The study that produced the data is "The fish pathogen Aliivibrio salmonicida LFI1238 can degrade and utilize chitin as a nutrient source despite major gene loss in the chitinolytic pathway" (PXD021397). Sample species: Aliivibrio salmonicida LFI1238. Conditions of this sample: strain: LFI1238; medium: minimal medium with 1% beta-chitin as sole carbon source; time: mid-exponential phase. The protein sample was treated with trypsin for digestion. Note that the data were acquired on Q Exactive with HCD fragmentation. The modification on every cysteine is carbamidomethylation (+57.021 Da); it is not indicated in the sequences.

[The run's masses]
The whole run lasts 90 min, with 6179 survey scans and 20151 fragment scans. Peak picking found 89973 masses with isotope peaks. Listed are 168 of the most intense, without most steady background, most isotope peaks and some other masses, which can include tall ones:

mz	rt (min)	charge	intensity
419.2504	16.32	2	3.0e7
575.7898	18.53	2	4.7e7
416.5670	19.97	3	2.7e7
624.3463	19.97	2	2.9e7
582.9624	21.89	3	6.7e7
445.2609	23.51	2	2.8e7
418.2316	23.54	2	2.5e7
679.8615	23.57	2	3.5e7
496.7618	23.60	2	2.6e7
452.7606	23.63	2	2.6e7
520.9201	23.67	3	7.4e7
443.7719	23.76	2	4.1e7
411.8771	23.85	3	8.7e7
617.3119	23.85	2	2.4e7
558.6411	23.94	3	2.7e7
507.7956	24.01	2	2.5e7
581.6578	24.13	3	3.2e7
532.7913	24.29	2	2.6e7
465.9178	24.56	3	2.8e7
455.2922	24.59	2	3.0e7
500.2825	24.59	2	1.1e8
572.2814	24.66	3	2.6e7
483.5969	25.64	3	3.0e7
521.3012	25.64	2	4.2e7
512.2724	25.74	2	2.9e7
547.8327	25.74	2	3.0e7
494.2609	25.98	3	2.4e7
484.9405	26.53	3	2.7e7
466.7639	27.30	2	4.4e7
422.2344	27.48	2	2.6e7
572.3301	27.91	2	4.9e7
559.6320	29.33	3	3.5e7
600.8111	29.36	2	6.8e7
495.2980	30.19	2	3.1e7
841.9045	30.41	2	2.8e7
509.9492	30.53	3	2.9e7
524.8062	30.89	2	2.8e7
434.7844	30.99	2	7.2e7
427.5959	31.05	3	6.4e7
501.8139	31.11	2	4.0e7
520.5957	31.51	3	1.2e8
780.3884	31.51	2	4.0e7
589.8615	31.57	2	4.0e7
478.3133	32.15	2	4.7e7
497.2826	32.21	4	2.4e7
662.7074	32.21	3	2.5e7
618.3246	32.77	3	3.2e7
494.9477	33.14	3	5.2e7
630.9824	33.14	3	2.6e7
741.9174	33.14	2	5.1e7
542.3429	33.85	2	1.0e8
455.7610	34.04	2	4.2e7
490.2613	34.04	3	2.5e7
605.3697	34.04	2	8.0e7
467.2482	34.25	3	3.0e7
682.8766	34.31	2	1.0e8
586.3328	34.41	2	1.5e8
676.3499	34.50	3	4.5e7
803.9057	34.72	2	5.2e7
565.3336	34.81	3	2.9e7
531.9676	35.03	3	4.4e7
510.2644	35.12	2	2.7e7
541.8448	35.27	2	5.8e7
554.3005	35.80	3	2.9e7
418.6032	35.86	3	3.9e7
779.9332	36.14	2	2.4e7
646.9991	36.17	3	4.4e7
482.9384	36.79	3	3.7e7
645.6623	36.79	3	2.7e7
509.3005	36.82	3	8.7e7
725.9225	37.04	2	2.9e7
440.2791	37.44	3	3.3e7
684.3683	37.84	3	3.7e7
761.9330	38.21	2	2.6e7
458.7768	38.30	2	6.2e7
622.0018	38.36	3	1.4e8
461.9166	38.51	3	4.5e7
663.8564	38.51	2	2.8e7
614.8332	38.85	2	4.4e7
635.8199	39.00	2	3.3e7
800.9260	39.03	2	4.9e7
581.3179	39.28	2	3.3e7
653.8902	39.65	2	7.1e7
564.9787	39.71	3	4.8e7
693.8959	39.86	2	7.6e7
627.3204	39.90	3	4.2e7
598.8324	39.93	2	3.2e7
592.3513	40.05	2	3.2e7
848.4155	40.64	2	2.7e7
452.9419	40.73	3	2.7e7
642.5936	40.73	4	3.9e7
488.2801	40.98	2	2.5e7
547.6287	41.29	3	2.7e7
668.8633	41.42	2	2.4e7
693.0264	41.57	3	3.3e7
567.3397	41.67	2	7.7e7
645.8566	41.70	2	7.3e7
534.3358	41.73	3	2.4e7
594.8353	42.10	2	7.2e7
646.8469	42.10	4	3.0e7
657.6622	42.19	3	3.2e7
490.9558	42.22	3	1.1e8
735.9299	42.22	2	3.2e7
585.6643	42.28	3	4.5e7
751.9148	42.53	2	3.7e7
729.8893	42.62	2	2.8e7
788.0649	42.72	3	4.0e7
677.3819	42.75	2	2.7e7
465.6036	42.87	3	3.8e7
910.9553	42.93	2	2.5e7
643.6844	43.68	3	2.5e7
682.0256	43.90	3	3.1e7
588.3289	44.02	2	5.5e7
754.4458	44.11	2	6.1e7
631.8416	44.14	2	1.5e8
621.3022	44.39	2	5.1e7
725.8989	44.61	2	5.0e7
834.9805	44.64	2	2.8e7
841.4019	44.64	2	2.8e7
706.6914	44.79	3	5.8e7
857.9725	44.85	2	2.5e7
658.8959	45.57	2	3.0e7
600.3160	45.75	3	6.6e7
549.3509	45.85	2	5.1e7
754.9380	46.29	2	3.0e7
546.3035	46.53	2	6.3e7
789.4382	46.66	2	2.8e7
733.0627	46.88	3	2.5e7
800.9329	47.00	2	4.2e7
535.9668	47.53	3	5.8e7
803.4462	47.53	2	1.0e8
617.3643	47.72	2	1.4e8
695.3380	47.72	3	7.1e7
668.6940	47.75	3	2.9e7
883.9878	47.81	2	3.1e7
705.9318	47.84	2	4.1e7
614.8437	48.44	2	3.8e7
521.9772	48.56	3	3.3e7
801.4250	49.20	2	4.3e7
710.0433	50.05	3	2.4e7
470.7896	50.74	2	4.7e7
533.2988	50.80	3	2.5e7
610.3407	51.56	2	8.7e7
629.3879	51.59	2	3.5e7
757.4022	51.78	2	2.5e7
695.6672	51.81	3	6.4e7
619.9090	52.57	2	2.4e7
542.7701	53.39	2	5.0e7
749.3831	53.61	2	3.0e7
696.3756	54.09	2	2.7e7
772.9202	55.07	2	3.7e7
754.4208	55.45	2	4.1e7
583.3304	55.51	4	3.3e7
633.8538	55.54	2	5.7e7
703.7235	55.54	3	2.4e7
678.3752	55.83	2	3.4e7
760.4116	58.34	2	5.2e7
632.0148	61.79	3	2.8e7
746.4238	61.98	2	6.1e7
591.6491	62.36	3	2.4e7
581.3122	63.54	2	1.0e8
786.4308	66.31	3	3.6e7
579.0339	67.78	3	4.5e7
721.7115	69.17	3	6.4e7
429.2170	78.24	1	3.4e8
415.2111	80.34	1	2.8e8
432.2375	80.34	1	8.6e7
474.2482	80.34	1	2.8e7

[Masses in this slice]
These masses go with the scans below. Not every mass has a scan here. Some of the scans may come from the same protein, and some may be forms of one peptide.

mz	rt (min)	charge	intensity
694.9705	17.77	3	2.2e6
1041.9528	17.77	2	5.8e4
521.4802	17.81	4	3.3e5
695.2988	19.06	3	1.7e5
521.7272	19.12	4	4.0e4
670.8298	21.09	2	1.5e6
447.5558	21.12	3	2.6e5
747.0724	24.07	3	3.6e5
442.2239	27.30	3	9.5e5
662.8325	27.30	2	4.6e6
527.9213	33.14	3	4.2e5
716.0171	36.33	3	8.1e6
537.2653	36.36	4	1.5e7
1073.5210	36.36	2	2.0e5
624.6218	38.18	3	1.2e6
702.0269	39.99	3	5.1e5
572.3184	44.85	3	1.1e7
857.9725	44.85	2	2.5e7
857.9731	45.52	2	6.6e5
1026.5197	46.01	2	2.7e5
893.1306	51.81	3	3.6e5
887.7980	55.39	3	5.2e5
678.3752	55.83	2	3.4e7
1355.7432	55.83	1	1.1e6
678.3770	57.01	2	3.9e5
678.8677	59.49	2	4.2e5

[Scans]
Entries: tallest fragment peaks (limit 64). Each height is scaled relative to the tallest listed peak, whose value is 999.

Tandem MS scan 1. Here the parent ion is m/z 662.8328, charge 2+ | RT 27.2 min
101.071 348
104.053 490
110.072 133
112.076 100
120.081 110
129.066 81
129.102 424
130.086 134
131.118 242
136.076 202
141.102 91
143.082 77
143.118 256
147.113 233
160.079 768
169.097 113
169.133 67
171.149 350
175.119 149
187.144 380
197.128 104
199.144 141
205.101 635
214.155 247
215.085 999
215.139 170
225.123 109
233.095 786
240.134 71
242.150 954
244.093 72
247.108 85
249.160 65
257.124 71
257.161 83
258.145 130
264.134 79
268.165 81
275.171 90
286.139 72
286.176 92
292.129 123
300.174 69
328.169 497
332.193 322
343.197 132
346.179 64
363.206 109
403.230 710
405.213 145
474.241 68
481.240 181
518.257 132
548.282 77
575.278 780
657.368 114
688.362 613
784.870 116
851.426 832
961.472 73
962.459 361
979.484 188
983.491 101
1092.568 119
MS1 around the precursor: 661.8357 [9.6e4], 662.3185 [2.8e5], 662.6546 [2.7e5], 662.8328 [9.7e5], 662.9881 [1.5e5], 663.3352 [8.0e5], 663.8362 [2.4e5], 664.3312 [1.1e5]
Sequences that fit: {"MTIQYLGDAGQK": 0.99}
Protein: Exported protein (VSAL_I0428, B6ELQ0)
Identified fragments:
* 101.071 = Q immonium
* 104.053 = M immonium
* 129.066 = int AG
* 129.102 = y1-H2O+
* 130.086 = y1-NH3+
* 136.076 = Y immonium
* 147.113 = y1+
* 187.144 = int TI-CO
* 197.128 = int TI-H2O
* 205.101 = a2+
* 214.155 = int IQ-CO
* 215.085 = b2-H2O+
* 215.139 = int TI
* 233.095 = b2+
* 242.150 = int IQ
* 244.093 = int GDA
* 257.124 = int AGQ
* 257.161 = y2-H2O+
* 258.145 = y2-NH3+
* 264.134 = int QY-CO
* 275.171 = y2+
* 286.139 = int LGD
* 292.129 = int QY
* 328.169 = b3-H2O+
* 332.193 = y3+
* 343.197 = int TIQ
* 346.179 = b3+
* 403.230 = y4+
* 405.213 = int IQY
* 474.241 = b4+
* 481.240 = y9-H2O++
* 518.257 = y5+
* 575.278 = y6+
* 688.362 = y7+
* 851.426 = y8+
* 961.472 = y9-H2O+
* 962.459 = y9-NH3+
* 979.484 = y9+
* 1092.568 = y10+

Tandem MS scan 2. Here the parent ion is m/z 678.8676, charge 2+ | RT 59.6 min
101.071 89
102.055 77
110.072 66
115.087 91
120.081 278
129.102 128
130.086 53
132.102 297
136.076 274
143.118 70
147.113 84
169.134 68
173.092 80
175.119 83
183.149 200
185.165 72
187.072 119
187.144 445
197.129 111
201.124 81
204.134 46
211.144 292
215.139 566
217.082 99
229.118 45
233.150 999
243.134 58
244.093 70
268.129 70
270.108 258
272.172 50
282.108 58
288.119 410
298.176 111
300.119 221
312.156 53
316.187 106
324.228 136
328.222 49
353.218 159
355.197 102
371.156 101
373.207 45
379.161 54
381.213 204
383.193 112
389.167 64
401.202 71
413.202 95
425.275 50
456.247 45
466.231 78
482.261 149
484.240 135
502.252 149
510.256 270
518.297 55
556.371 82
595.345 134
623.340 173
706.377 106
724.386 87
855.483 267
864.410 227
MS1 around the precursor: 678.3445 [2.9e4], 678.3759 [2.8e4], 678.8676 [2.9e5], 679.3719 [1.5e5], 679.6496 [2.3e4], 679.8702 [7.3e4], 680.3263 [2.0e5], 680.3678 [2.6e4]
Sequences that fit: {"ADTLTPN(deam)SPIITL": 0.95}
Protein: Exported protein (VSAL_I0428, B6ELQ0)
Identified fragments:
* 132.102 = y1+
* 187.072 = b2+
* 215.139 = y2-H2O+
* 233.150 = y2+
* 270.108 = b3-H2O+
* 282.108 = int PN(deam)S-H2O
* 288.119 = b3+
* 298.176 = int SPI
* 300.119 = int PN(deam)S
* 316.187 = int TLT
* 324.228 = int PII
* 328.222 = y3-H2O+
* 373.207 = a4+
* 383.193 = b4-H2O+
* 401.202 = b4+
* 413.202 = int N(deam)SPI
* 425.275 = int PIIT
* 484.240 = b5-H2O+
* 502.252 = b5+
* 510.256 = int PN(deam)SPI
* 556.371 = y5+
* 623.340 = int PN(deam)SPII
* 855.483 = y8+

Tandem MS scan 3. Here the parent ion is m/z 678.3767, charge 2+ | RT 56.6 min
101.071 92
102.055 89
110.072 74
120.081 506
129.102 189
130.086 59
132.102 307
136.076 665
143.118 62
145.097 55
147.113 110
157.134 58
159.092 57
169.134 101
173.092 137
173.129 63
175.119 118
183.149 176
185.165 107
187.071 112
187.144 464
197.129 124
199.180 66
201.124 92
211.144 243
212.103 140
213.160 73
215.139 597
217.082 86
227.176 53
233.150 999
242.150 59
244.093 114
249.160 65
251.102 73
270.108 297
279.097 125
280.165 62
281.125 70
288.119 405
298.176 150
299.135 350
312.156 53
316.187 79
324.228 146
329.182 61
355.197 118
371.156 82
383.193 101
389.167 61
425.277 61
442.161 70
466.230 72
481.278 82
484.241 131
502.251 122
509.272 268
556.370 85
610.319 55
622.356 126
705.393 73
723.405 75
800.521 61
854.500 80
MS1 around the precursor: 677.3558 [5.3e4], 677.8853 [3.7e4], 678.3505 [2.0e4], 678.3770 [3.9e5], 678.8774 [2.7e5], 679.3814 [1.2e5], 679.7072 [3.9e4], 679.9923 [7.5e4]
Compared with scan 2, the neutral mass is about 0.98 Da lighter. Shared peaks include that scan's b2+, b3+, b5+, y1+, y2+ and y5+. Moved by the same mass: that scan's y8+ to 854.500.
Sequences that fit: {"ADTLTPNSPIITL": 0.99}
Protein: Exported protein (VSAL_I0428, B6ELQ0)
Identified fragments:
* 132.102 = y1+
* 187.071 = b2+
* 215.139 = y2-H2O+
* 233.150 = y2+
* 270.108 = b3-H2O+
* 280.165 = int SPI-H2O
* 281.125 = int PNS-H2O
* 288.119 = b3+
* 298.176 = int SPI
* 299.135 = int PNS
* 316.187 = int TLT
* 324.228 = int PII
* 383.193 = b4-H2O+
* 425.277 = int PIIT
* 484.241 = b5-H2O+
* 502.251 = b5+
* 509.272 = int PNSPI
* 556.370 = y5+
* 622.356 = int PNSPII
* 854.500 = y8+

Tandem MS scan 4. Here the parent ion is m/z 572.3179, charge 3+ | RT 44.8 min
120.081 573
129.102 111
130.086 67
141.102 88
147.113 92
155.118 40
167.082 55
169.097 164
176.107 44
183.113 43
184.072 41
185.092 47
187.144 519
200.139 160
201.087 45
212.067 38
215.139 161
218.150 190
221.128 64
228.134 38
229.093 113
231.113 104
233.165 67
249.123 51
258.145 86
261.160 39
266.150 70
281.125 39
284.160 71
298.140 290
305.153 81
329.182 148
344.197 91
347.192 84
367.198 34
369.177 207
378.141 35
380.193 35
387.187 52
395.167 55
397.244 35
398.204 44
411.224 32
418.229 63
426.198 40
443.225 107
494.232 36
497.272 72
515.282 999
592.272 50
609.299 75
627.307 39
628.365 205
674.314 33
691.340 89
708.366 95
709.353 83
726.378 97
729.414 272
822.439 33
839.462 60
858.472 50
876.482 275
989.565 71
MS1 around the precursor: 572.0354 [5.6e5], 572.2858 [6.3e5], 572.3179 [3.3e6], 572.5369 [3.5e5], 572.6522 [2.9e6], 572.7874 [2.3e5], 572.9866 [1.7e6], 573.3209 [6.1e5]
Sequences that fit: {"TLNNPSVIFTLPAEAK": 0.99}
Protein: Exported protein (VSAL_I0428, B6ELQ0)
Identified fragments:
* 120.081 = F immonium
* 129.102 = y1-H2O+
* 130.086 = y1-NH3+
* 141.102 = int PA-CO
* 147.113 = y1+
* 167.082 = int PS-H2O
* 169.097 = int PA
* 185.092 = int PS
* 187.144 = a2+
* 200.139 = y2-H2O+
* 201.087 = int AE
* 215.139 = b2+
* 218.150 = y2+
* 221.128 = int FT-CO
* 228.134 = int LN
* 229.093 = int NN
* 231.113 = int FT-H2O
* 233.165 = int IF-CO
* 249.123 = int FT
* 258.145 = y5++
* 261.160 = int IF
* 266.150 = int PSV-H2O
* 284.160 = int PSV
* 298.140 = int PAE
* 329.182 = b3+
* 347.192 = y3+
* 369.177 = int PAEA
* 397.244 = int PSVI
* 398.204 = int NPSV
* 411.224 = int LPAE
* 418.229 = y4+
* 426.198 = b4-NH3+
* 443.225 = b4+
* 497.272 = y5-H2O+
* 515.282 = y5+
* 609.299 = b6-H2O+
* 627.307 = b6+
* 628.365 = y6+
* 708.366 = b7-H2O+
* 709.353 = b7-NH3+
* 726.378 = b7+
* 729.414 = y7+
* 822.439 = b8-NH3+
* 839.462 = b8+
* 858.472 = y8-H2O+
* 876.482 = y8+
* 989.565 = y9+

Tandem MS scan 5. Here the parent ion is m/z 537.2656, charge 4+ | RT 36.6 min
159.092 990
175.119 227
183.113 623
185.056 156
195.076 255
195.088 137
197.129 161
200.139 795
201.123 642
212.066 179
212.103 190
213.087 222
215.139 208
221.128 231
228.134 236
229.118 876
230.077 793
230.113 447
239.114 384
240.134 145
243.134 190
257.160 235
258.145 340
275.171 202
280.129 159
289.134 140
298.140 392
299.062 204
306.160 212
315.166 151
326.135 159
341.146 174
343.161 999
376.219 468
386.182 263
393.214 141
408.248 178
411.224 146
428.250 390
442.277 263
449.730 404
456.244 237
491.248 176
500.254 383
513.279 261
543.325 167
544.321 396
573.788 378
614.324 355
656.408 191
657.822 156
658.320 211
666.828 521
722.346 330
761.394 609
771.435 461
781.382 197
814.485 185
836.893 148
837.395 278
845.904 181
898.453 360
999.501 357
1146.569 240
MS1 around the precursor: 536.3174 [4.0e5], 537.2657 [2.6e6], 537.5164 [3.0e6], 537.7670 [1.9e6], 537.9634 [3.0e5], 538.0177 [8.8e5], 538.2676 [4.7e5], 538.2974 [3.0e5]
Sequences that fit: {"LDNIETQWFTHFTHTQK": 0.99}
Protein: Exported protein (VSAL_I0428, B6ELQ0)
Identified fragments:
* 159.092 = W immonium
* 200.139 = int NI-CO
* 201.123 = a2+
* 212.103 = int TQ-H2O
* 215.139 = int IE-CO
* 228.134 = int NI
* 229.118 = b2+
* 230.077 = int DN
* 230.113 = int TQ
* 239.114 = int TH
* 243.134 = int IE
* 257.160 = y2-H2O+
* 258.145 = y2-NH3+
* 275.171 = y2+
* 315.166 = a3+
* 326.135 = b3-NH3+
* 343.161 = b3+
* 376.219 = y3+
* 386.182 = int FTH
* 428.250 = a4+
* 449.730 = y7++
* 456.244 = b4+
* 491.248 = y8-H2O++
* 500.254 = y8++
* 513.279 = y4+
* 573.788 = y9++
* 614.324 = y5+
* 657.822 = y10-H2O++
* 658.320 = y10-NH3++
* 666.828 = y10++
* 722.346 = y11-NH3++
* 761.394 = y6+
* 781.382 = y12++
* 836.893 = y13-H2O++
* 837.395 = y13-NH3++
* 845.904 = y13++
* 898.453 = y7+
* 999.501 = y8+
* 1146.569 = y9+

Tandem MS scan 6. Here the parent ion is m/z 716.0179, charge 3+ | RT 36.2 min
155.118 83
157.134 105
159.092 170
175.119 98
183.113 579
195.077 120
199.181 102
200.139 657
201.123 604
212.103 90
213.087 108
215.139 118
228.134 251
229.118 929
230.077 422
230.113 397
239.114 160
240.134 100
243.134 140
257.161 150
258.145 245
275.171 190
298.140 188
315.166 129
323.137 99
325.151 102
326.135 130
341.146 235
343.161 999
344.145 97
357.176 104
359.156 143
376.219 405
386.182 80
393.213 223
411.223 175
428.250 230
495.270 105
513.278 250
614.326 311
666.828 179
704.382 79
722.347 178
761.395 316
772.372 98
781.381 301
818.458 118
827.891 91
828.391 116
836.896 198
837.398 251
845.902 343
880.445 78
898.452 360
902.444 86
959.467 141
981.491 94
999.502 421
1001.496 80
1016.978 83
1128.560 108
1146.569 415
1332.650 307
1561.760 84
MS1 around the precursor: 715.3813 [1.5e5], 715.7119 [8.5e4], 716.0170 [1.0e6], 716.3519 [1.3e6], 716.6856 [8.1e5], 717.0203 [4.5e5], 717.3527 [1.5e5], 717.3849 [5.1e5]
The same neutral mass as scan 5, in a different charge state and at about the same time. The peaks in common include scan 5's y5+, y6+, y7+, y8+, y9+, y10++, y12++ and y13++.
Sequences that fit: {"LDNIETQWFTHFTHTQK": 0.99}
Protein: Exported protein (VSAL_I0428, B6ELQ0)
Identified fragments:
* 159.092 = W immonium
* 200.139 = int NI-CO
* 201.123 = a2+
* 212.103 = int TQ-H2O
* 215.139 = int IE-CO
* 228.134 = int NI
* 229.118 = b2+
* 230.077 = int DN
* 230.113 = int TQ
* 239.114 = int TH
* 243.134 = int IE
* 257.161 = y2-H2O+
* 258.145 = y2-NH3+
* 275.171 = y2+
* 315.166 = a3+
* 325.151 = b3-H2O+
* 326.135 = b3-NH3+
* 341.146 = int ETQ-H2O
* 343.161 = b3+
* 357.176 = int NIE
* 359.156 = int ETQ
* 376.219 = y3+
* 386.182 = int FTH
* 495.270 = y4-H2O+
* 513.278 = y4+
* 614.326 = y5+
* 666.828 = y10++
* 722.347 = y11-NH3++
* 761.395 = y6+
* 772.372 = y12-H2O++
* 781.381 = y12++
* 836.896 = y13-H2O++
* 837.398 = y13-H2O++ M+1
* 845.902 = y13++
* 880.445 = y7-H2O+
* 898.452 = y7+
* 902.444 = y14++
* 959.467 = y15++
* 981.491 = y8-H2O+
* 999.502 = y8+
* 1016.978 = y16++
* 1128.560 = y9-H2O+
* 1146.569 = y9+
* 1332.650 = y10+
* 1561.760 = y12+

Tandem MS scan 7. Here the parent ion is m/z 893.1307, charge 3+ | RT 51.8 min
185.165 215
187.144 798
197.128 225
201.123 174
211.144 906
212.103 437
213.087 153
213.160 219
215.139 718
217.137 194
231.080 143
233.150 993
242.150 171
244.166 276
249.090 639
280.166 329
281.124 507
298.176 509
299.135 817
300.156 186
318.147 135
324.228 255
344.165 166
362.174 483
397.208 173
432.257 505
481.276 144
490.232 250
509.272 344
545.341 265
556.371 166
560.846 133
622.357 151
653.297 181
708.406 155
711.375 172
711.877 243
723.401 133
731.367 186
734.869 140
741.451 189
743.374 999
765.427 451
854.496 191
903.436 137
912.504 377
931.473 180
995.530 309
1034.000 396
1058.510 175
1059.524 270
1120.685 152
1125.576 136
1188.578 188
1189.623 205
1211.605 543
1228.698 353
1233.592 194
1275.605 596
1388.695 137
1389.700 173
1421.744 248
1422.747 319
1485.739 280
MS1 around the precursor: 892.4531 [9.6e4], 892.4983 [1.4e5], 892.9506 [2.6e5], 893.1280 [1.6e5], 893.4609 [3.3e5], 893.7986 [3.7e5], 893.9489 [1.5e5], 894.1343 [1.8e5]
Compared with scan 3, the neutral mass is about 1321.63 Da heavier. Recurring here: that scan's y2+, y5+ and y8+.
Sequences that fit: {"M(ox)TIQYLGDAGQKADTLTPNSPIITL": 0.90}
Protein: Exported protein (VSAL_I0428, B6ELQ0)
Identified fragments:
* 215.139 = y2-H2O+
* 231.080 = b2-H2O+
* 233.150 = y2+
* 249.090 = b2+
* 281.124 = int PNS-H2O
* 298.176 = b3-CH4SO+
* 299.135 = int PNS
* 324.228 = int PII
* 344.165 = b3-H2O+
* 362.174 = b3+
* 490.232 = b4+
* 509.272 = int PNSPI
* 556.371 = y5+
* 622.357 = int PNSPII
* 653.297 = b5+
* 854.496 = y8+
* 903.436 = b17-H2O++

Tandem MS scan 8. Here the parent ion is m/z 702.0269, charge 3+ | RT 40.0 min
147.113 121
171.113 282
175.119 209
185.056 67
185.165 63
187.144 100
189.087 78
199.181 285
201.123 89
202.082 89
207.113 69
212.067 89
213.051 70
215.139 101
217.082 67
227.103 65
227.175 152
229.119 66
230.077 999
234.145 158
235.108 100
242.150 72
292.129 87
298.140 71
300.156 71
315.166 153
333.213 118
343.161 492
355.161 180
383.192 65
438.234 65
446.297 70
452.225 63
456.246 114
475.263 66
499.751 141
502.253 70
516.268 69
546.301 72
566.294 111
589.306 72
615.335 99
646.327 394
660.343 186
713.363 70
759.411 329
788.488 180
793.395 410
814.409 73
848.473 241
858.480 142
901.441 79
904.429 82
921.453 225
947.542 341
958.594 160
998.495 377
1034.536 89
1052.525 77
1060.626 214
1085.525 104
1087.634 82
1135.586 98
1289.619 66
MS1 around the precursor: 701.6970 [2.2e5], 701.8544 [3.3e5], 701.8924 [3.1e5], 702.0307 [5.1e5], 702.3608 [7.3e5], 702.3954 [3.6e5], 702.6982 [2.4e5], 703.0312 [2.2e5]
Sequences that fit: {"LLDSPEQSVTLQFGNSNVR": 0.99}
Protein: Beta sliding clamp (dnaN, B6EP47)
Identified fragments:
* 175.119 = y1+
* 199.181 = a2+
* 227.175 = b2+
* 315.166 = int QSV
* 355.161 = int PEQ
* 452.225 = y8-H2O++
* 475.263 = y4+
* 589.306 = y5+
* 646.327 = y6+
* 793.395 = y7+
* 904.429 = y8-NH3+
* 921.453 = y8+
* 1034.536 = y9+
* 1052.525 = b10-H2O+
* 1135.586 = y10+
Another precursor seems to contribute: IGFSPSTFGAGFSK/2 at m/z 701.85, with y1+ 147.113, b2+ 171.113, y2+ 234.145, y4+ 438.234, y6+ 566.294, y7+ 713.363, y8+ 814.409, y9+ 901.441, y10+ 998.495, y11+ 1085.525, y13+ 1289.619

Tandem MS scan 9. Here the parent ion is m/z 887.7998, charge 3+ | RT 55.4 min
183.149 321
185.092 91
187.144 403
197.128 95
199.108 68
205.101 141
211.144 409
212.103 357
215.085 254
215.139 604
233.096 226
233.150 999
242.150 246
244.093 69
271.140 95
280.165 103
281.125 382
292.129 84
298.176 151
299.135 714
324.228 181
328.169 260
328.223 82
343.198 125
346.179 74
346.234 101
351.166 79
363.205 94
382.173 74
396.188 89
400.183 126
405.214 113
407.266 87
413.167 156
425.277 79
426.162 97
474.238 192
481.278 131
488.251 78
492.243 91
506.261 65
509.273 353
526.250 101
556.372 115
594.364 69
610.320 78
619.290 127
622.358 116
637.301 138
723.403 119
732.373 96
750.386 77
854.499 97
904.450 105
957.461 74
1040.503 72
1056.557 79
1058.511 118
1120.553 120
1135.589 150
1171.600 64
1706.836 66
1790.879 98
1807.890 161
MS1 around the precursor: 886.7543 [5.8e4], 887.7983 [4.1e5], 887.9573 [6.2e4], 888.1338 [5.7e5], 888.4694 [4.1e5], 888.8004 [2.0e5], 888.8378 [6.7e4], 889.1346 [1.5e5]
Against scan 7, the neutral mass is about 15.99 Da lighter. Recurring here: that scan's y2+, y5+ and y8+. Shifted by that mass: scan 7's b2+ to 233.096, b3+ to 346.179, b4+ to 474.238, b5+ to 637.301.
Sequences that fit: {"MTIQYLGDAGQKADTLTPNSPIITL": 0.90}
Protein: Exported protein (VSAL_I0428, B6ELQ0)
Identified fragments:
* 205.101 = a2+
* 215.085 = b2-H2O+
* 215.139 = y2-H2O+
* 233.096 = b2+
* 233.150 = y2+
* 244.093 = int GDA
* 280.165 = int SPI-H2O
* 281.125 = int PNS-H2O
* 298.176 = int SPI
* 299.135 = int PNS
* 324.228 = int PII
* 328.169 = b3-H2O+
* 328.223 = y3-H2O+
* 343.198 = int TIQ
* 346.179 = b3+
* 346.234 = y3+
* 396.188 = int PNSP
* 400.183 = int TPNS
* 405.214 = int IQY
* 425.277 = int PIIT
* 474.238 = b4+
* 506.261 = int TIQY
* 509.273 = int PNSPI
* 556.372 = y5+
* 619.290 = b5-H2O+
* 622.358 = int PNSPII
* 637.301 = b5+
* 732.373 = b6-H2O+
* 750.386 = b6+
* 854.499 = y8+
* 904.450 = b17++
* 1706.836 = b16+
* 1790.879 = b17-NH3+
* 1807.890 = b17+

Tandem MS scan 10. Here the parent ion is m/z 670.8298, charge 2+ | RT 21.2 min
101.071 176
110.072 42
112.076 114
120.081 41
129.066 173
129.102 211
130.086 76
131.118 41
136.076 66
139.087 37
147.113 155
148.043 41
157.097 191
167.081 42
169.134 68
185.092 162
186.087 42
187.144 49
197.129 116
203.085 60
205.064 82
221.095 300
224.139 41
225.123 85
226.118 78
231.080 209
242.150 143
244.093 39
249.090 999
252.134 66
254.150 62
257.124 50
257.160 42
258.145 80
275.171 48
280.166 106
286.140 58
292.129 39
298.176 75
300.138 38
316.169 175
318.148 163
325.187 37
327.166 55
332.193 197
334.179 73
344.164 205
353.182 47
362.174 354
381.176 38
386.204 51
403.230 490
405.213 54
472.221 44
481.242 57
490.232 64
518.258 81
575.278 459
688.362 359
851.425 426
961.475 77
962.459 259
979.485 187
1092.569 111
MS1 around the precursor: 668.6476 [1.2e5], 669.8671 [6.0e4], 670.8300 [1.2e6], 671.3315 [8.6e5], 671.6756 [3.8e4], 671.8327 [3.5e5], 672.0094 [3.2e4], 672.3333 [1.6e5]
Compared with scan 1, the neutral mass is about 15.99 Da heavier. Shared peaks include scan 1's y3+, y4+, y5+, y6+, y7+, y8+, y9+ and y10+. Moved by the same mass: scan 1's b2+ to 249.090, b3+ to 362.174, b4+ to 490.232.
Sequences that fit: {"M(ox)TIQYLGDAGQK": 0.99}
Protein: Exported protein (VSAL_I0428, B6ELQ0)
Identified fragments:
* 101.071 = Q immonium
* 129.066 = int AG
* 129.102 = y1-H2O+
* 130.086 = y1-NH3+
* 136.076 = Y immonium
* 147.113 = y1+
* 185.092 = b2-CH4SO+
* 186.087 = int GQ
* 221.095 = a2+
* 231.080 = b2-H2O+
* 242.150 = int IQ
* 244.093 = int GDA
* 249.090 = b2+
* 257.124 = int AGQ
* 257.160 = y2-H2O+
* 258.145 = y2-NH3+
* 275.171 = y2+
* 286.140 = int LGD
* 292.129 = int QY
* 298.176 = b3-CH4SO+
* 332.193 = y3+
* 334.179 = a3+
* 344.164 = b3-H2O+
* 362.174 = b3+
* 386.204 = y4-NH3+
* 403.230 = y4+
* 405.213 = int IQY
* 472.221 = b4-H2O+
* 481.242 = y9-H2O++
* 490.232 = b4+
* 518.258 = y5+
* 575.278 = y6+
* 688.362 = y7+
* 851.425 = y8+
* 961.475 = y9-H2O+
* 962.459 = y9-NH3+
* 979.485 = y9+
* 1092.569 = y10+

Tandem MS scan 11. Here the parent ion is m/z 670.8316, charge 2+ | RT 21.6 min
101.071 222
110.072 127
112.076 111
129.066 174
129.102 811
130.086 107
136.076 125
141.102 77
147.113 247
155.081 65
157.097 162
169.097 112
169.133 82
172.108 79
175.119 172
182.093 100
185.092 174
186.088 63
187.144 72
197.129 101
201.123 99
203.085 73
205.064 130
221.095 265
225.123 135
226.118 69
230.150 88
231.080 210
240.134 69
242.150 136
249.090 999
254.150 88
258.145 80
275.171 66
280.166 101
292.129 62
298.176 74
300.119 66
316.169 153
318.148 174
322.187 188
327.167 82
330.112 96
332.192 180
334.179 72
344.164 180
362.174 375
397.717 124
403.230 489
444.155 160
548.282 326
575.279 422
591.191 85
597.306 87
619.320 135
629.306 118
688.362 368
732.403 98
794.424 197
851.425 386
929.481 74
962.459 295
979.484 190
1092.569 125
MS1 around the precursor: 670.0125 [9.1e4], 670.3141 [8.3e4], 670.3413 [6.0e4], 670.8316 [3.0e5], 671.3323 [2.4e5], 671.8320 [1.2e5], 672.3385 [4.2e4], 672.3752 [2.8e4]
Same precursor as scan 10 and at about the same time. The peaks in common include scan 10's y2+, y3+, y4+, y6+, y7+, y8+, y9+ and y10+.
Sequences that fit: {"M(ox)TIQYLGDAGQK": 0.99}
Protein: Exported protein (VSAL_I0428, B6ELQ0)
Identified fragments:
* 101.071 = Q immonium
* 129.066 = int AG
* 129.102 = y1-H2O+
* 130.086 = y1-NH3+
* 136.076 = Y immonium
* 147.113 = y1+
* 185.092 = b2-CH4SO+
* 186.088 = int GQ
* 221.095 = a2+
* 231.080 = b2-H2O+
* 242.150 = int IQ
* 249.090 = b2+
* 258.145 = y2-NH3+
* 275.171 = y2+
* 292.129 = int QY
* 298.176 = b3-CH4SO+
* 332.192 = y3+
* 334.179 = a3+
* 344.164 = b3-H2O+
* 362.174 = b3+
* 403.230 = y4+
* 575.279 = y6+
* 597.306 = y11++
* 688.362 = y7+
* 851.425 = y8+
* 962.459 = y9-NH3+
* 979.484 = y9+
* 1092.569 = y10+

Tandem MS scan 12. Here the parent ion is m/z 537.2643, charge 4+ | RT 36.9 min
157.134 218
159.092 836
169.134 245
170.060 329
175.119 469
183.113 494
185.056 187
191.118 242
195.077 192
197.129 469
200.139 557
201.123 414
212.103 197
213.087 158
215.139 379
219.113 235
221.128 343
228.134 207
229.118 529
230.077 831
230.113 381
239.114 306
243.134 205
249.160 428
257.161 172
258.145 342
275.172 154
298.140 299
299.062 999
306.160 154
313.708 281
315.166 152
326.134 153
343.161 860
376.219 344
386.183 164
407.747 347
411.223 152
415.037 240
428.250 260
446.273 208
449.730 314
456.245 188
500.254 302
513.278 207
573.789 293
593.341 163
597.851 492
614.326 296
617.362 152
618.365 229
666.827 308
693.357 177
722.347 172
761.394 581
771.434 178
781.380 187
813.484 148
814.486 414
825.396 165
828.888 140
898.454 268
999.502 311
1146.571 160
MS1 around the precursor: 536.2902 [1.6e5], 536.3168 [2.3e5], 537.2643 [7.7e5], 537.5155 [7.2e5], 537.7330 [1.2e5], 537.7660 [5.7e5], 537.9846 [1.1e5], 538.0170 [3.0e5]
Same neutral mass as scan 6, at another charge. The peaks in common include that scan's y4+, y5+, y6+, y7+, y8+, y9+, y10++ and y12++.
Sequences that fit: {"LDNIETQWFTHFTHTQK": 0.99}
Protein: Exported protein (VSAL_I0428, B6ELQ0)
Identified fragments:
* 159.092 = W immonium
* 201.123 = a2+
* 229.118 = b2+
* 257.161 = y2-H2O+
* 258.145 = y2-NH3+
* 275.172 = y2+
* 315.166 = a3+
* 326.134 = b3-NH3+
* 343.161 = b3+
* 376.219 = y3+
* 386.183 = int FTH
* 428.250 = a4+
* 449.730 = y7++
* 456.245 = b4+
* 500.254 = y8++
* 513.278 = y4+
* 573.789 = y9++
* 614.326 = y5+
* 666.827 = y10++
* 722.347 = y11-NH3++
* 761.394 = y6+
* 781.380 = y12++
* 898.454 = y7+
* 999.502 = y8+
* 1146.571 = y9+

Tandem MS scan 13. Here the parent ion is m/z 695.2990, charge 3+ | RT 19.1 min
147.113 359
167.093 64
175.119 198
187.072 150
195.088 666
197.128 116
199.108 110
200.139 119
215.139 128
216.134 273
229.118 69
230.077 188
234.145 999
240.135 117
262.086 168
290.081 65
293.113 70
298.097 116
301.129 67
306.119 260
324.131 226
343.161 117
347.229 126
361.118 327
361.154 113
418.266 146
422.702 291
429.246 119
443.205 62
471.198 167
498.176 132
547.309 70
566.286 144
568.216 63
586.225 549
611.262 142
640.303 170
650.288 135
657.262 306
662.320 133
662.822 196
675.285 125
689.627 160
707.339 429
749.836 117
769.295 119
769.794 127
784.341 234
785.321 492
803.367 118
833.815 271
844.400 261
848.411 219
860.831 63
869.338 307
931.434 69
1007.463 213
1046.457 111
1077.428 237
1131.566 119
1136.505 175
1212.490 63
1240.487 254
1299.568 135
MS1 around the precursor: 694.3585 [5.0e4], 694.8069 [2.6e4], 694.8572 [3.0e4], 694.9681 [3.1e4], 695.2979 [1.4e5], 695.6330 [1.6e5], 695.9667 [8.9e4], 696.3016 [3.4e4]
Sequences that fit: {"HGEFN(deam)AQYEYHCEAISK": 0.99}
Protein: Exported protein (VSAL_I0428, B6ELQ0)
Identified fragments:
* 147.113 = y1+
* 167.093 = a2+
* 187.072 = int GE
* 195.088 = b2+
* 216.134 = y2-H2O+
* 234.145 = y2+
* 262.086 = int CE-CO
* 290.081 = int CE
* 293.113 = int YE
* 298.097 = int HC
* 301.129 = int YH
* 306.119 = b3-H2O+
* 324.131 = b3+
* 347.229 = y3+
* 361.118 = int CEA
* 418.266 = y4+
* 422.702 = y7++
* 443.205 = a4+
* 471.198 = b4+
* 498.176 = int HCEA
* 547.309 = y5+
* 568.216 = b5-H2O+
* 586.225 = b5+
* 650.288 = y10++
* 657.262 = b6+
* 689.627 = parent-NH3+++
* 707.339 = y6+
* 749.836 = y12++
* 769.295 = b12++
* 769.794 = b12++ M+1
* 785.321 = b7+
* 833.815 = b13++
* 844.400 = y7+
* 869.338 = b14++
* 1007.463 = y8+
* 1077.428 = b9+
* 1136.505 = y9+
* 1212.490 = a10+
* 1240.487 = b10+
* 1299.568 = y10+

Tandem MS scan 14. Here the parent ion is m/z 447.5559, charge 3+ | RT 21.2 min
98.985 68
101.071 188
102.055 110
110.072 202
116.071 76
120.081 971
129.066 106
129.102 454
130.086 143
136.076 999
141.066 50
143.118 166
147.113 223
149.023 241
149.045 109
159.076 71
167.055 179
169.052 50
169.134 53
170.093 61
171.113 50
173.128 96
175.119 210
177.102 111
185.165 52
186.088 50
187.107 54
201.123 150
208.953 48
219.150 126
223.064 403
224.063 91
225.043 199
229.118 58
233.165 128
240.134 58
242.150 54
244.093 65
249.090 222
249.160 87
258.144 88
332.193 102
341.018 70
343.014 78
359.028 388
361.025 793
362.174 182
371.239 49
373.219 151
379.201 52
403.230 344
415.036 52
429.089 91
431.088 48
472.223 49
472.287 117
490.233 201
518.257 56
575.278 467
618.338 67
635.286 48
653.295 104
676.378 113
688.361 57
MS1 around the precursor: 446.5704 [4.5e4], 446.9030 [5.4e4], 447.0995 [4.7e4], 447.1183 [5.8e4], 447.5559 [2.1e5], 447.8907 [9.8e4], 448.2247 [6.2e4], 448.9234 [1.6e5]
The same neutral mass as scan 10, at another charge and at about the same time. Shared peaks include scan 10's b3+, b4+, y1+, y3+, y4+, y5+, y6+ and y7+.
Sequences that fit: {"M(ox)TIQYLGDAGQK": 0.99}
Protein: Exported protein (VSAL_I0428, B6ELQ0)
Identified fragments:
* 101.071 = Q immonium
* 129.102 = y1-H2O+
* 130.086 = y1-NH3+
* 136.076 = Y immonium
* 147.113 = y1+
* 244.093 = int GDA
* 249.090 = b2+
* 258.144 = y2-NH3+
* 332.193 = y3+
* 362.174 = b3+
* 403.230 = y4+
* 472.223 = b4-H2O+
* 490.233 = b4+
* 518.257 = y5+
* 575.278 = y6+
* 635.286 = b5-H2O+
* 653.295 = b5+
* 688.361 = y7+

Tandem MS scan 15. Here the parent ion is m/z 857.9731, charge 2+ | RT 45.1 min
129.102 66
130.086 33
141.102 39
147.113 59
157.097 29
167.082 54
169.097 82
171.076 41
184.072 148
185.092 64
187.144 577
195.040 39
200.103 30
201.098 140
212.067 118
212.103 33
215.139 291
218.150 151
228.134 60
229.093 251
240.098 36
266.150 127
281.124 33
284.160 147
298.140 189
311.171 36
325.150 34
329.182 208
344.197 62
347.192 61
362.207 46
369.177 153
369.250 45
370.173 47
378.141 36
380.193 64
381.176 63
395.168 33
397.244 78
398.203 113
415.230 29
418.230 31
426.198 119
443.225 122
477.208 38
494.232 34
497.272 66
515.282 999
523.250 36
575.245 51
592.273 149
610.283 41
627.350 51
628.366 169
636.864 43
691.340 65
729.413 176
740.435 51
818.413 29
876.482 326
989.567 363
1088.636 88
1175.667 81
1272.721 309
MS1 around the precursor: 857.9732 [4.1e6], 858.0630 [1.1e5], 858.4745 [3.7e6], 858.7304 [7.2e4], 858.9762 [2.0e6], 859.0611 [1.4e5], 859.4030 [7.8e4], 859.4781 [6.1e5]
The same neutral mass as scan 4, in a different charge state and at about the same time. Recurring here: that scan's y2+, y3+, y4+, y5+, y6+, y7+, y8+ and y9+.
Sequences that fit: {"TLNNPSVIFTLPAEAK": 0.99}
Protein: Exported protein (VSAL_I0428, B6ELQ0)
Identified fragments:
* 129.102 = y1-H2O+
* 130.086 = y1-NH3+
* 141.102 = int PA-CO
* 147.113 = y1+
* 157.097 = int PS-CO
* 167.082 = int PS-H2O
* 169.097 = int PA
* 185.092 = int PS
* 187.144 = a2+
* 201.098 = int NN-CO
* 212.103 = int NP
* 215.139 = b2+
* 218.150 = y2+
* 228.134 = int LN
* 229.093 = int NN
* 266.150 = int PSV-H2O
* 284.160 = int PSV
* 298.140 = int PAE
* 311.171 = b3-H2O+
* 329.182 = b3+
* 344.197 = int IFT-H2O
* 347.192 = y3+
* 362.207 = int IFT
* 369.177 = int PAEA
* 397.244 = int PSVI
* 398.203 = int NPSV
* 415.230 = a4+
* 418.230 = y4+
* 426.198 = b4-NH3+
* 443.225 = b4+
* 497.272 = y5-H2O+
* 515.282 = y5+
* 523.250 = b5-NH3+
* 610.283 = b6-NH3+
* 628.366 = y6+
* 636.864 = y12++
* 729.413 = y7+
* 876.482 = y8+
* 989.567 = y9+
* 1088.636 = y10+
* 1175.667 = y11+
* 1272.721 = y12+

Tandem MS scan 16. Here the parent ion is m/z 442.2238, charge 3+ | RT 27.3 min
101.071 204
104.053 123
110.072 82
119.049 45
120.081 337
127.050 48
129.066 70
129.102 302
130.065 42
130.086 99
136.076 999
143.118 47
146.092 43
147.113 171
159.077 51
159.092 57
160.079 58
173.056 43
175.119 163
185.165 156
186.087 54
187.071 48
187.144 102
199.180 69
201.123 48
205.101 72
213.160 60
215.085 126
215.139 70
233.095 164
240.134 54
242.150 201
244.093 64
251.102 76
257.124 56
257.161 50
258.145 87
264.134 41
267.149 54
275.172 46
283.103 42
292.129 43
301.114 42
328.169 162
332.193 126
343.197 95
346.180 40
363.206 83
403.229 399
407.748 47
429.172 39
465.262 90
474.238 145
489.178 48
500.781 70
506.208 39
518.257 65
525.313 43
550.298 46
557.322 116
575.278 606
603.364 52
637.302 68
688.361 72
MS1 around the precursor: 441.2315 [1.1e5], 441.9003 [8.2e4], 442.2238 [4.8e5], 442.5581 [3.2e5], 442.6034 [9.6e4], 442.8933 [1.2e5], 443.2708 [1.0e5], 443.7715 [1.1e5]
Same neutral mass as scan 1, in a different charge state and at about the same time. The peaks in common include scan 1's b4+, y1+, y2+, y3+, y4+, y5+, y6+ and y7+.
Sequences that fit: {"MTIQYLGDAGQK": 0.99}
Protein: Exported protein (VSAL_I0428, B6ELQ0)
Identified fragments:
* 101.071 = Q immonium
* 104.053 = M immonium
* 129.066 = int AG
* 129.102 = y1-H2O+
* 130.086 = y1-NH3+
* 136.076 = Y immonium
* 147.113 = y1+
* 159.077 = int DA-CO
* 173.056 = int GD
* 186.087 = int GQ
* 187.071 = int DA
* 187.144 = int TI-CO
* 205.101 = a2+
* 215.085 = b2-H2O+
* 215.139 = int TI
* 233.095 = b2+
* 242.150 = int IQ
* 244.093 = int GDA
* 257.124 = int AGQ
* 257.161 = y2-H2O+
* 258.145 = y2-NH3+
* 264.134 = int QY-CO
* 275.172 = y2+
* 292.129 = int QY
* 301.114 = int GDAG
* 328.169 = b3-H2O+
* 332.193 = y3+
* 343.197 = int TIQ
* 346.180 = b3+
* 403.229 = y4+
* 474.238 = b4+
* 518.257 = y5+
* 575.278 = y6+
* 637.302 = b5+
* 688.361 = y7+

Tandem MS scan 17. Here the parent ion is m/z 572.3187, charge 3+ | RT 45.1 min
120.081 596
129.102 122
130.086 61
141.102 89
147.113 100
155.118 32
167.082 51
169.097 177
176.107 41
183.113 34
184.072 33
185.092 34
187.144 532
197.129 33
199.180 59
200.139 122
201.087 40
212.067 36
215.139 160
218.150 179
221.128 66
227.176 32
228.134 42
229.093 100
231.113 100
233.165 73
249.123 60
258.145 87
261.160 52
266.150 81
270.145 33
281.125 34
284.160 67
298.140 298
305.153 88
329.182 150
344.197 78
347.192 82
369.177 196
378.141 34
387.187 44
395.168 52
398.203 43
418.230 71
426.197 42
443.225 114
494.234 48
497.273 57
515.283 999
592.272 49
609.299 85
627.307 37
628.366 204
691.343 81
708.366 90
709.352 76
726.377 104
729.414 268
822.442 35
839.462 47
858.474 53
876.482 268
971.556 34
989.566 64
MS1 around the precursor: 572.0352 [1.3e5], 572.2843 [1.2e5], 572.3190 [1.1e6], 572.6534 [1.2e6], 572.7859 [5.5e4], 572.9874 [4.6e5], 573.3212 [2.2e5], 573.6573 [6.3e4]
Same precursor as scan 4 and at about the same time. Recurring here: scan 4's y3+, y4+, y5+, y5++, y6+, y7+, y8+ and y9+.
Sequences that fit: {"TLNNPSVIFTLPAEAK": 0.99}
Protein: Exported protein (VSAL_I0428, B6ELQ0)
Identified fragments:
* 120.081 = F immonium
* 129.102 = y1-H2O+
* 130.086 = y1-NH3+
* 141.102 = int PA-CO
* 147.113 = y1+
* 167.082 = int PS-H2O
* 169.097 = int PA
* 185.092 = int PS
* 187.144 = a2+
* 197.129 = b2-H2O+
* 200.139 = y2-H2O+
* 201.087 = int AE
* 215.139 = b2+
* 218.150 = y2+
* 221.128 = int FT-CO
* 228.134 = int LN
* 229.093 = int NN
* 231.113 = int FT-H2O
* 233.165 = int IF-CO
* 249.123 = int FT
* 258.145 = y5++
* 261.160 = int IF
* 266.150 = int PSV-H2O
* 284.160 = int PSV
* 298.140 = int PAE
* 329.182 = b3+
* 347.192 = y3+
* 369.177 = int PAEA
* 398.203 = int NPSV
* 418.230 = y4+
* 426.197 = b4-NH3+
* 443.225 = b4+
* 497.273 = y5-H2O+
* 515.283 = y5+
* 609.299 = b6-H2O+
* 627.307 = b6+
* 628.366 = y6+
* 708.366 = b7-H2O+
* 709.352 = b7-NH3+
* 726.377 = b7+
* 729.414 = y7+
* 822.442 = b8-NH3+
* 839.462 = b8+
* 858.474 = y8-H2O+
* 876.482 = y8+
* 971.556 = y9-H2O+
* 989.566 = y9+

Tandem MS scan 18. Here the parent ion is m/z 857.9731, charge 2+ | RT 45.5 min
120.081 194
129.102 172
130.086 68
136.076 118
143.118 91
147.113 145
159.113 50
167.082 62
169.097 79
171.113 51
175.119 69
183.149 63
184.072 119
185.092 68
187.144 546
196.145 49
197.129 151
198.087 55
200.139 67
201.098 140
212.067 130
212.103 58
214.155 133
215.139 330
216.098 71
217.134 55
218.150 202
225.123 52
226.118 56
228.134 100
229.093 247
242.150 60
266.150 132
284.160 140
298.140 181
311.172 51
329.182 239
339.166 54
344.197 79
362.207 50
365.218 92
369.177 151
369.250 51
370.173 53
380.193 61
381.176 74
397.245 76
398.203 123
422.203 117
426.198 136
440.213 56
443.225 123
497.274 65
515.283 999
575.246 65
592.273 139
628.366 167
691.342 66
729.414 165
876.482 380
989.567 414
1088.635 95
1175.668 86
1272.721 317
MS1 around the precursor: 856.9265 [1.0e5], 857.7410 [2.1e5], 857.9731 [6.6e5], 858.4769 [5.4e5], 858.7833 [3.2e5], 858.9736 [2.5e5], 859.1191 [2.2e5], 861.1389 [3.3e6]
The same precursor as scan 15 and at about the same time. Recurring here: scan 15's y5+, y6+, y7+, y8+, y9+, y10+, y11+ and y12+.
Sequences that fit: {"TLNNPSVIFTLPAEAK": 0.99}
Protein: Exported protein (VSAL_I0428, B6ELQ0)
Identified fragments:
* 120.081 = F immonium
* 129.102 = y1-H2O+
* 130.086 = y1-NH3+
* 147.113 = y1+
* 167.082 = int PS-H2O
* 169.097 = int PA
* 185.092 = int PS
* 187.144 = a2+
* 197.129 = b2-H2O+
* 200.139 = y2-H2O+
* 201.098 = int NN-CO
* 212.103 = int NP
* 215.139 = b2+
* 218.150 = y2+
* 228.134 = int LN
* 229.093 = int NN
* 266.150 = int PSV-H2O
* 284.160 = int PSV
* 298.140 = int PAE
* 311.172 = b3-H2O+
* 329.182 = b3+
* 344.197 = int IFT-H2O
* 362.207 = int IFT
* 369.177 = int PAEA
* 397.245 = int PSVI
* 398.203 = int NPSV
* 426.198 = b4-NH3+
* 443.225 = b4+
* 497.274 = y5-H2O+
* 515.283 = y5+
* 628.366 = y6+
* 729.414 = y7+
* 876.482 = y8+
* 989.567 = y9+
* 1088.635 = y10+
* 1175.668 = y11+
* 1272.721 = y12+

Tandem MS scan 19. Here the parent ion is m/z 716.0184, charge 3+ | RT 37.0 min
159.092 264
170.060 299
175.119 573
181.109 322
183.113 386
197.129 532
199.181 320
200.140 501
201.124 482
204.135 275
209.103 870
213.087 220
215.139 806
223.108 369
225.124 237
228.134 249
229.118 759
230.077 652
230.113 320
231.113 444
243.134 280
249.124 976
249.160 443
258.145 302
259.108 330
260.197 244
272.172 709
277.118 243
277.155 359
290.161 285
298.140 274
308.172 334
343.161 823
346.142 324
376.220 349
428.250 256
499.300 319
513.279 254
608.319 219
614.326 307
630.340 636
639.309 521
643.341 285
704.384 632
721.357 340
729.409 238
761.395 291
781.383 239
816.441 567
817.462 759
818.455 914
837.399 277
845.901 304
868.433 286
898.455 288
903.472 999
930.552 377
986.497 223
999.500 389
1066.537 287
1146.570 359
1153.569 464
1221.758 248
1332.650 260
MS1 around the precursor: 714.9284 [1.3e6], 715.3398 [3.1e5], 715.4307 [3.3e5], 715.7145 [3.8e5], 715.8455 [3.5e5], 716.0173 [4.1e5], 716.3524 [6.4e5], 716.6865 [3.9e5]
Same neutral mass as scan 5, at another charge and at about the same time. The peaks in common include scan 5's y4+, y5+, y6+, y7+, y8+, y9+, y12++ and y13++.
Sequences that fit: {"LDNIETQWFTHFTHTQK": 0.99}
Protein: Exported protein (VSAL_I0428, B6ELQ0)
Identified fragments:
* 159.092 = W immonium
* 201.124 = a2+
* 229.118 = b2+
* 258.145 = y2-NH3+
* 343.161 = b3+
* 376.220 = y3+
* 513.279 = y4+
* 614.326 = y5+
* 761.395 = y6+
* 781.383 = y12++
* 845.901 = y13++
* 898.455 = y7+
* 999.500 = y8+
* 1146.570 = y9+
* 1332.650 = y10+
Another precursor seems to contribute: IVHGGEQFTSSALITDEVLK/3 at m/z 715.38, with y2+ 260.197, y6+ 704.384, y7+ 817.462, b8+ 868.433, y8+ 930.552

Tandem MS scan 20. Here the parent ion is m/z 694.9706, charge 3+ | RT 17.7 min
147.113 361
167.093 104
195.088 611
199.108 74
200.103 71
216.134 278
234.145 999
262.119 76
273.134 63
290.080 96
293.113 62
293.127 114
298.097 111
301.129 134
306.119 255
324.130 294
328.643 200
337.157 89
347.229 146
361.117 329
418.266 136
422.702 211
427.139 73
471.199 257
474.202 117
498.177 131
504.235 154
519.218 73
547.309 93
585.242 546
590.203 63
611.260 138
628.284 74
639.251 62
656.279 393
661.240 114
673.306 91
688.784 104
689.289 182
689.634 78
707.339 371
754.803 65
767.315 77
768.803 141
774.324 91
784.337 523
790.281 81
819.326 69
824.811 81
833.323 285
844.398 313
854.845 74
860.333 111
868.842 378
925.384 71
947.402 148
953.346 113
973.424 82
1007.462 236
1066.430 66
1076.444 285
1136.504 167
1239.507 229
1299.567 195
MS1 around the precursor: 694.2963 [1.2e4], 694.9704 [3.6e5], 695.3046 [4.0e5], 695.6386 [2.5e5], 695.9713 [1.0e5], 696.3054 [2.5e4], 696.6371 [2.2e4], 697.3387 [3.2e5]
Compared with scan 13, the neutral mass is about 0.99 Da lighter. The peaks in common include that scan's y4+, y5+, y6+, y7+, y7++, y8+, y9+ and y10+. Shifted by that mass: that scan's b5+ to 585.242, b6+ to 656.279, b7+ to 784.337, b9+ to 1076.444, b10+ to 1239.507.
Sequences that fit: {"HGEFNAQYEYHCEAISK": 0.99}
Protein: Exported protein (VSAL_I0428, B6ELQ0)
Identified fragments:
* 147.113 = y1+
* 167.093 = a2+
* 195.088 = b2+
* 200.103 = int AQ
* 216.134 = y2-H2O+
* 234.145 = y2+
* 262.119 = int FN
* 273.134 = int YH-CO
* 290.080 = int CE
* 293.113 = int YE
* 293.127 = b5++
* 298.097 = int HC
* 301.129 = int YH
* 306.119 = b3-H2O+
* 324.130 = b3+
* 328.643 = b6++
* 347.229 = y3+
* 361.117 = int CEA
* 418.266 = y4+
* 422.702 = y7++
* 427.139 = int HCE
* 471.199 = b4+
* 474.202 = b8++
* 498.177 = int HCEA
* 504.235 = y8++
* 547.309 = y5+
* 585.242 = b5+
* 590.203 = int EYHC
* 628.284 = a6+
* 639.251 = b6-NH3+
* 656.279 = b6+
* 688.784 = b11++
* 689.289 = parent-NH3+++
* 707.339 = y6+
* 767.315 = b7-NH3+
* 768.803 = b12++
* 784.337 = b7+
* 824.811 = b13-NH3++
* 833.323 = b13++
* 844.398 = y7+
* 860.333 = b14-NH3++
* 868.842 = b14++
* 925.384 = b15++
* 947.402 = b8+
* 973.424 = y16++
* 1007.462 = y8+
* 1076.444 = b9+
* 1136.504 = y9+
* 1239.507 = b10+
* 1299.567 = y10+

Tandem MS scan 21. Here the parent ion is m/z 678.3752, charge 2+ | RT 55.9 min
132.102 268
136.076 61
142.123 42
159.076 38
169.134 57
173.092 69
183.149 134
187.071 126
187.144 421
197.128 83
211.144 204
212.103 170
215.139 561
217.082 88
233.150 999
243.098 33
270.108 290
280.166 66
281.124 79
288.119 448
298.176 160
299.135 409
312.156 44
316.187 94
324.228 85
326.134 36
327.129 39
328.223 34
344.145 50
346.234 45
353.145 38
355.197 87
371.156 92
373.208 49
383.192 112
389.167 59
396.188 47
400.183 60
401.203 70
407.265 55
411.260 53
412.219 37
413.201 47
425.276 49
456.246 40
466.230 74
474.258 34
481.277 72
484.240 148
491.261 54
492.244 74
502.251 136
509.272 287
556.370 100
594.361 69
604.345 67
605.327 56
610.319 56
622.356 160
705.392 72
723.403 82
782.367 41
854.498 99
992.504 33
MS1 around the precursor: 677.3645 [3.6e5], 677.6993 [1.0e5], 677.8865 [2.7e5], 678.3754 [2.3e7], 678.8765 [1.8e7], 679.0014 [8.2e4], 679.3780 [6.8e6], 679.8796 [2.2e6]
Same precursor as scan 3. Recurring here: that scan's b2+, b3+, b5+, y1+, y2+, y5+ and y8+.
Sequences that fit: {"ADTLTPNSPIITL": 0.99}
Protein: Exported protein (VSAL_I0428, B6ELQ0)
Identified fragments:
* 132.102 = y1+
* 159.076 = a2+
* 183.149 = int PI-CO
* 187.071 = b2+
* 211.144 = int PI
* 212.103 = int PN
* 215.139 = y2-H2O+
* 217.082 = int DT
* 233.150 = y2+
* 270.108 = b3-H2O+
* 280.166 = int SPI-H2O
* 281.124 = int PNS-H2O
* 288.119 = b3+
* 298.176 = int SPI
* 299.135 = int PNS
* 316.187 = int TLT
* 324.228 = int PII
* 328.223 = y3-H2O+
* 346.234 = y3+
* 373.208 = a4+
* 383.192 = b4-H2O+
* 396.188 = int PNSP
* 400.183 = int TPNS
* 401.203 = b4+
* 411.260 = int SPII
* 412.219 = int NSPI
* 425.276 = int PIIT
* 474.258 = a5+
* 484.240 = b5-H2O+
* 502.251 = b5+
* 509.272 = int PNSPI
* 556.370 = y5+
* 622.356 = int PNSPII
* 782.367 = b8-H2O+
* 854.498 = y8+
* 992.504 = b10-H2O+

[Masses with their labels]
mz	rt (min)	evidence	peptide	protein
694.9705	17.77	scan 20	HGEFNAQYEYHCEAISK	Exported protein (B6ELQ0)
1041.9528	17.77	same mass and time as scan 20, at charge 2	HGEFNAQYEYHCEAISK	Exported protein (B6ELQ0)
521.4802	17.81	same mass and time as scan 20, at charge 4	HGEFNAQYEYHCEAISK	Exported protein (B6ELQ0)
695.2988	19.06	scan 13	HGEFN(deam)AQYEYHCEAISK	Exported protein (B6ELQ0)
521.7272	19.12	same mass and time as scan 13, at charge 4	HGEFN(deam)AQYEYHCEAISK	Exported protein (B6ELQ0)
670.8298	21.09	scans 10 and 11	M(ox)TIQYLGDAGQK	Exported protein (B6ELQ0)
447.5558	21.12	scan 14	M(ox)TIQYLGDAGQK	Exported protein (B6ELQ0)
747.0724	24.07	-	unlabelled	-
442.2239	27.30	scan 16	MTIQYLGDAGQK	Exported protein (B6ELQ0)
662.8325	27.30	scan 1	MTIQYLGDAGQK	Exported protein (B6ELQ0)
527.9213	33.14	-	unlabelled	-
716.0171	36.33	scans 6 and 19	LDNIETQWFTHFTHTQK	Exported protein (B6ELQ0)
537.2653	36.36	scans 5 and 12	LDNIETQWFTHFTHTQK	Exported protein (B6ELQ0)
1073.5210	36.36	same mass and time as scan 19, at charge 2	LDNIETQWFTHFTHTQK	Exported protein (B6ELQ0)
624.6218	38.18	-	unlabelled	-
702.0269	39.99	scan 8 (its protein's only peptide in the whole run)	LLDSPEQSVTLQFGNSNVR	dnaN (rests on one peptide)
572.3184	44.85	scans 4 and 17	TLNNPSVIFTLPAEAK	Exported protein (B6ELQ0)
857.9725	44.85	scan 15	TLNNPSVIFTLPAEAK	Exported protein (B6ELQ0)
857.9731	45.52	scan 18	TLNNPSVIFTLPAEAK	Exported protein (B6ELQ0)
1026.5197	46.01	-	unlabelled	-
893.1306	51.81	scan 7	M(ox)TIQYLGDAGQKADTLTPNSPIITL	Exported protein (B6ELQ0)
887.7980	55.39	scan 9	MTIQYLGDAGQKADTLTPNSPIITL	Exported protein (B6ELQ0)
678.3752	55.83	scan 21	ADTLTPNSPIITL	Exported protein (B6ELQ0)
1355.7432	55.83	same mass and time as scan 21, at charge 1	ADTLTPNSPIITL	Exported protein (B6ELQ0)
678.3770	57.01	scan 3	ADTLTPNSPIITL	Exported protein (B6ELQ0)
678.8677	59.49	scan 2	ADTLTPN(deam)SPIITL	Exported protein (B6ELQ0)

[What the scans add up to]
- Scans 1, 2, 3, 4, 5, 6, 7, 9, 10, 11, 12, 13, 14, 15, 16, 17, 18, 19, 20 and 21: 6 peptides of Exported protein (VSAL_I0428, B6ELQ0). These scans cover residues 99-114 and 155-213 of its 213 residues.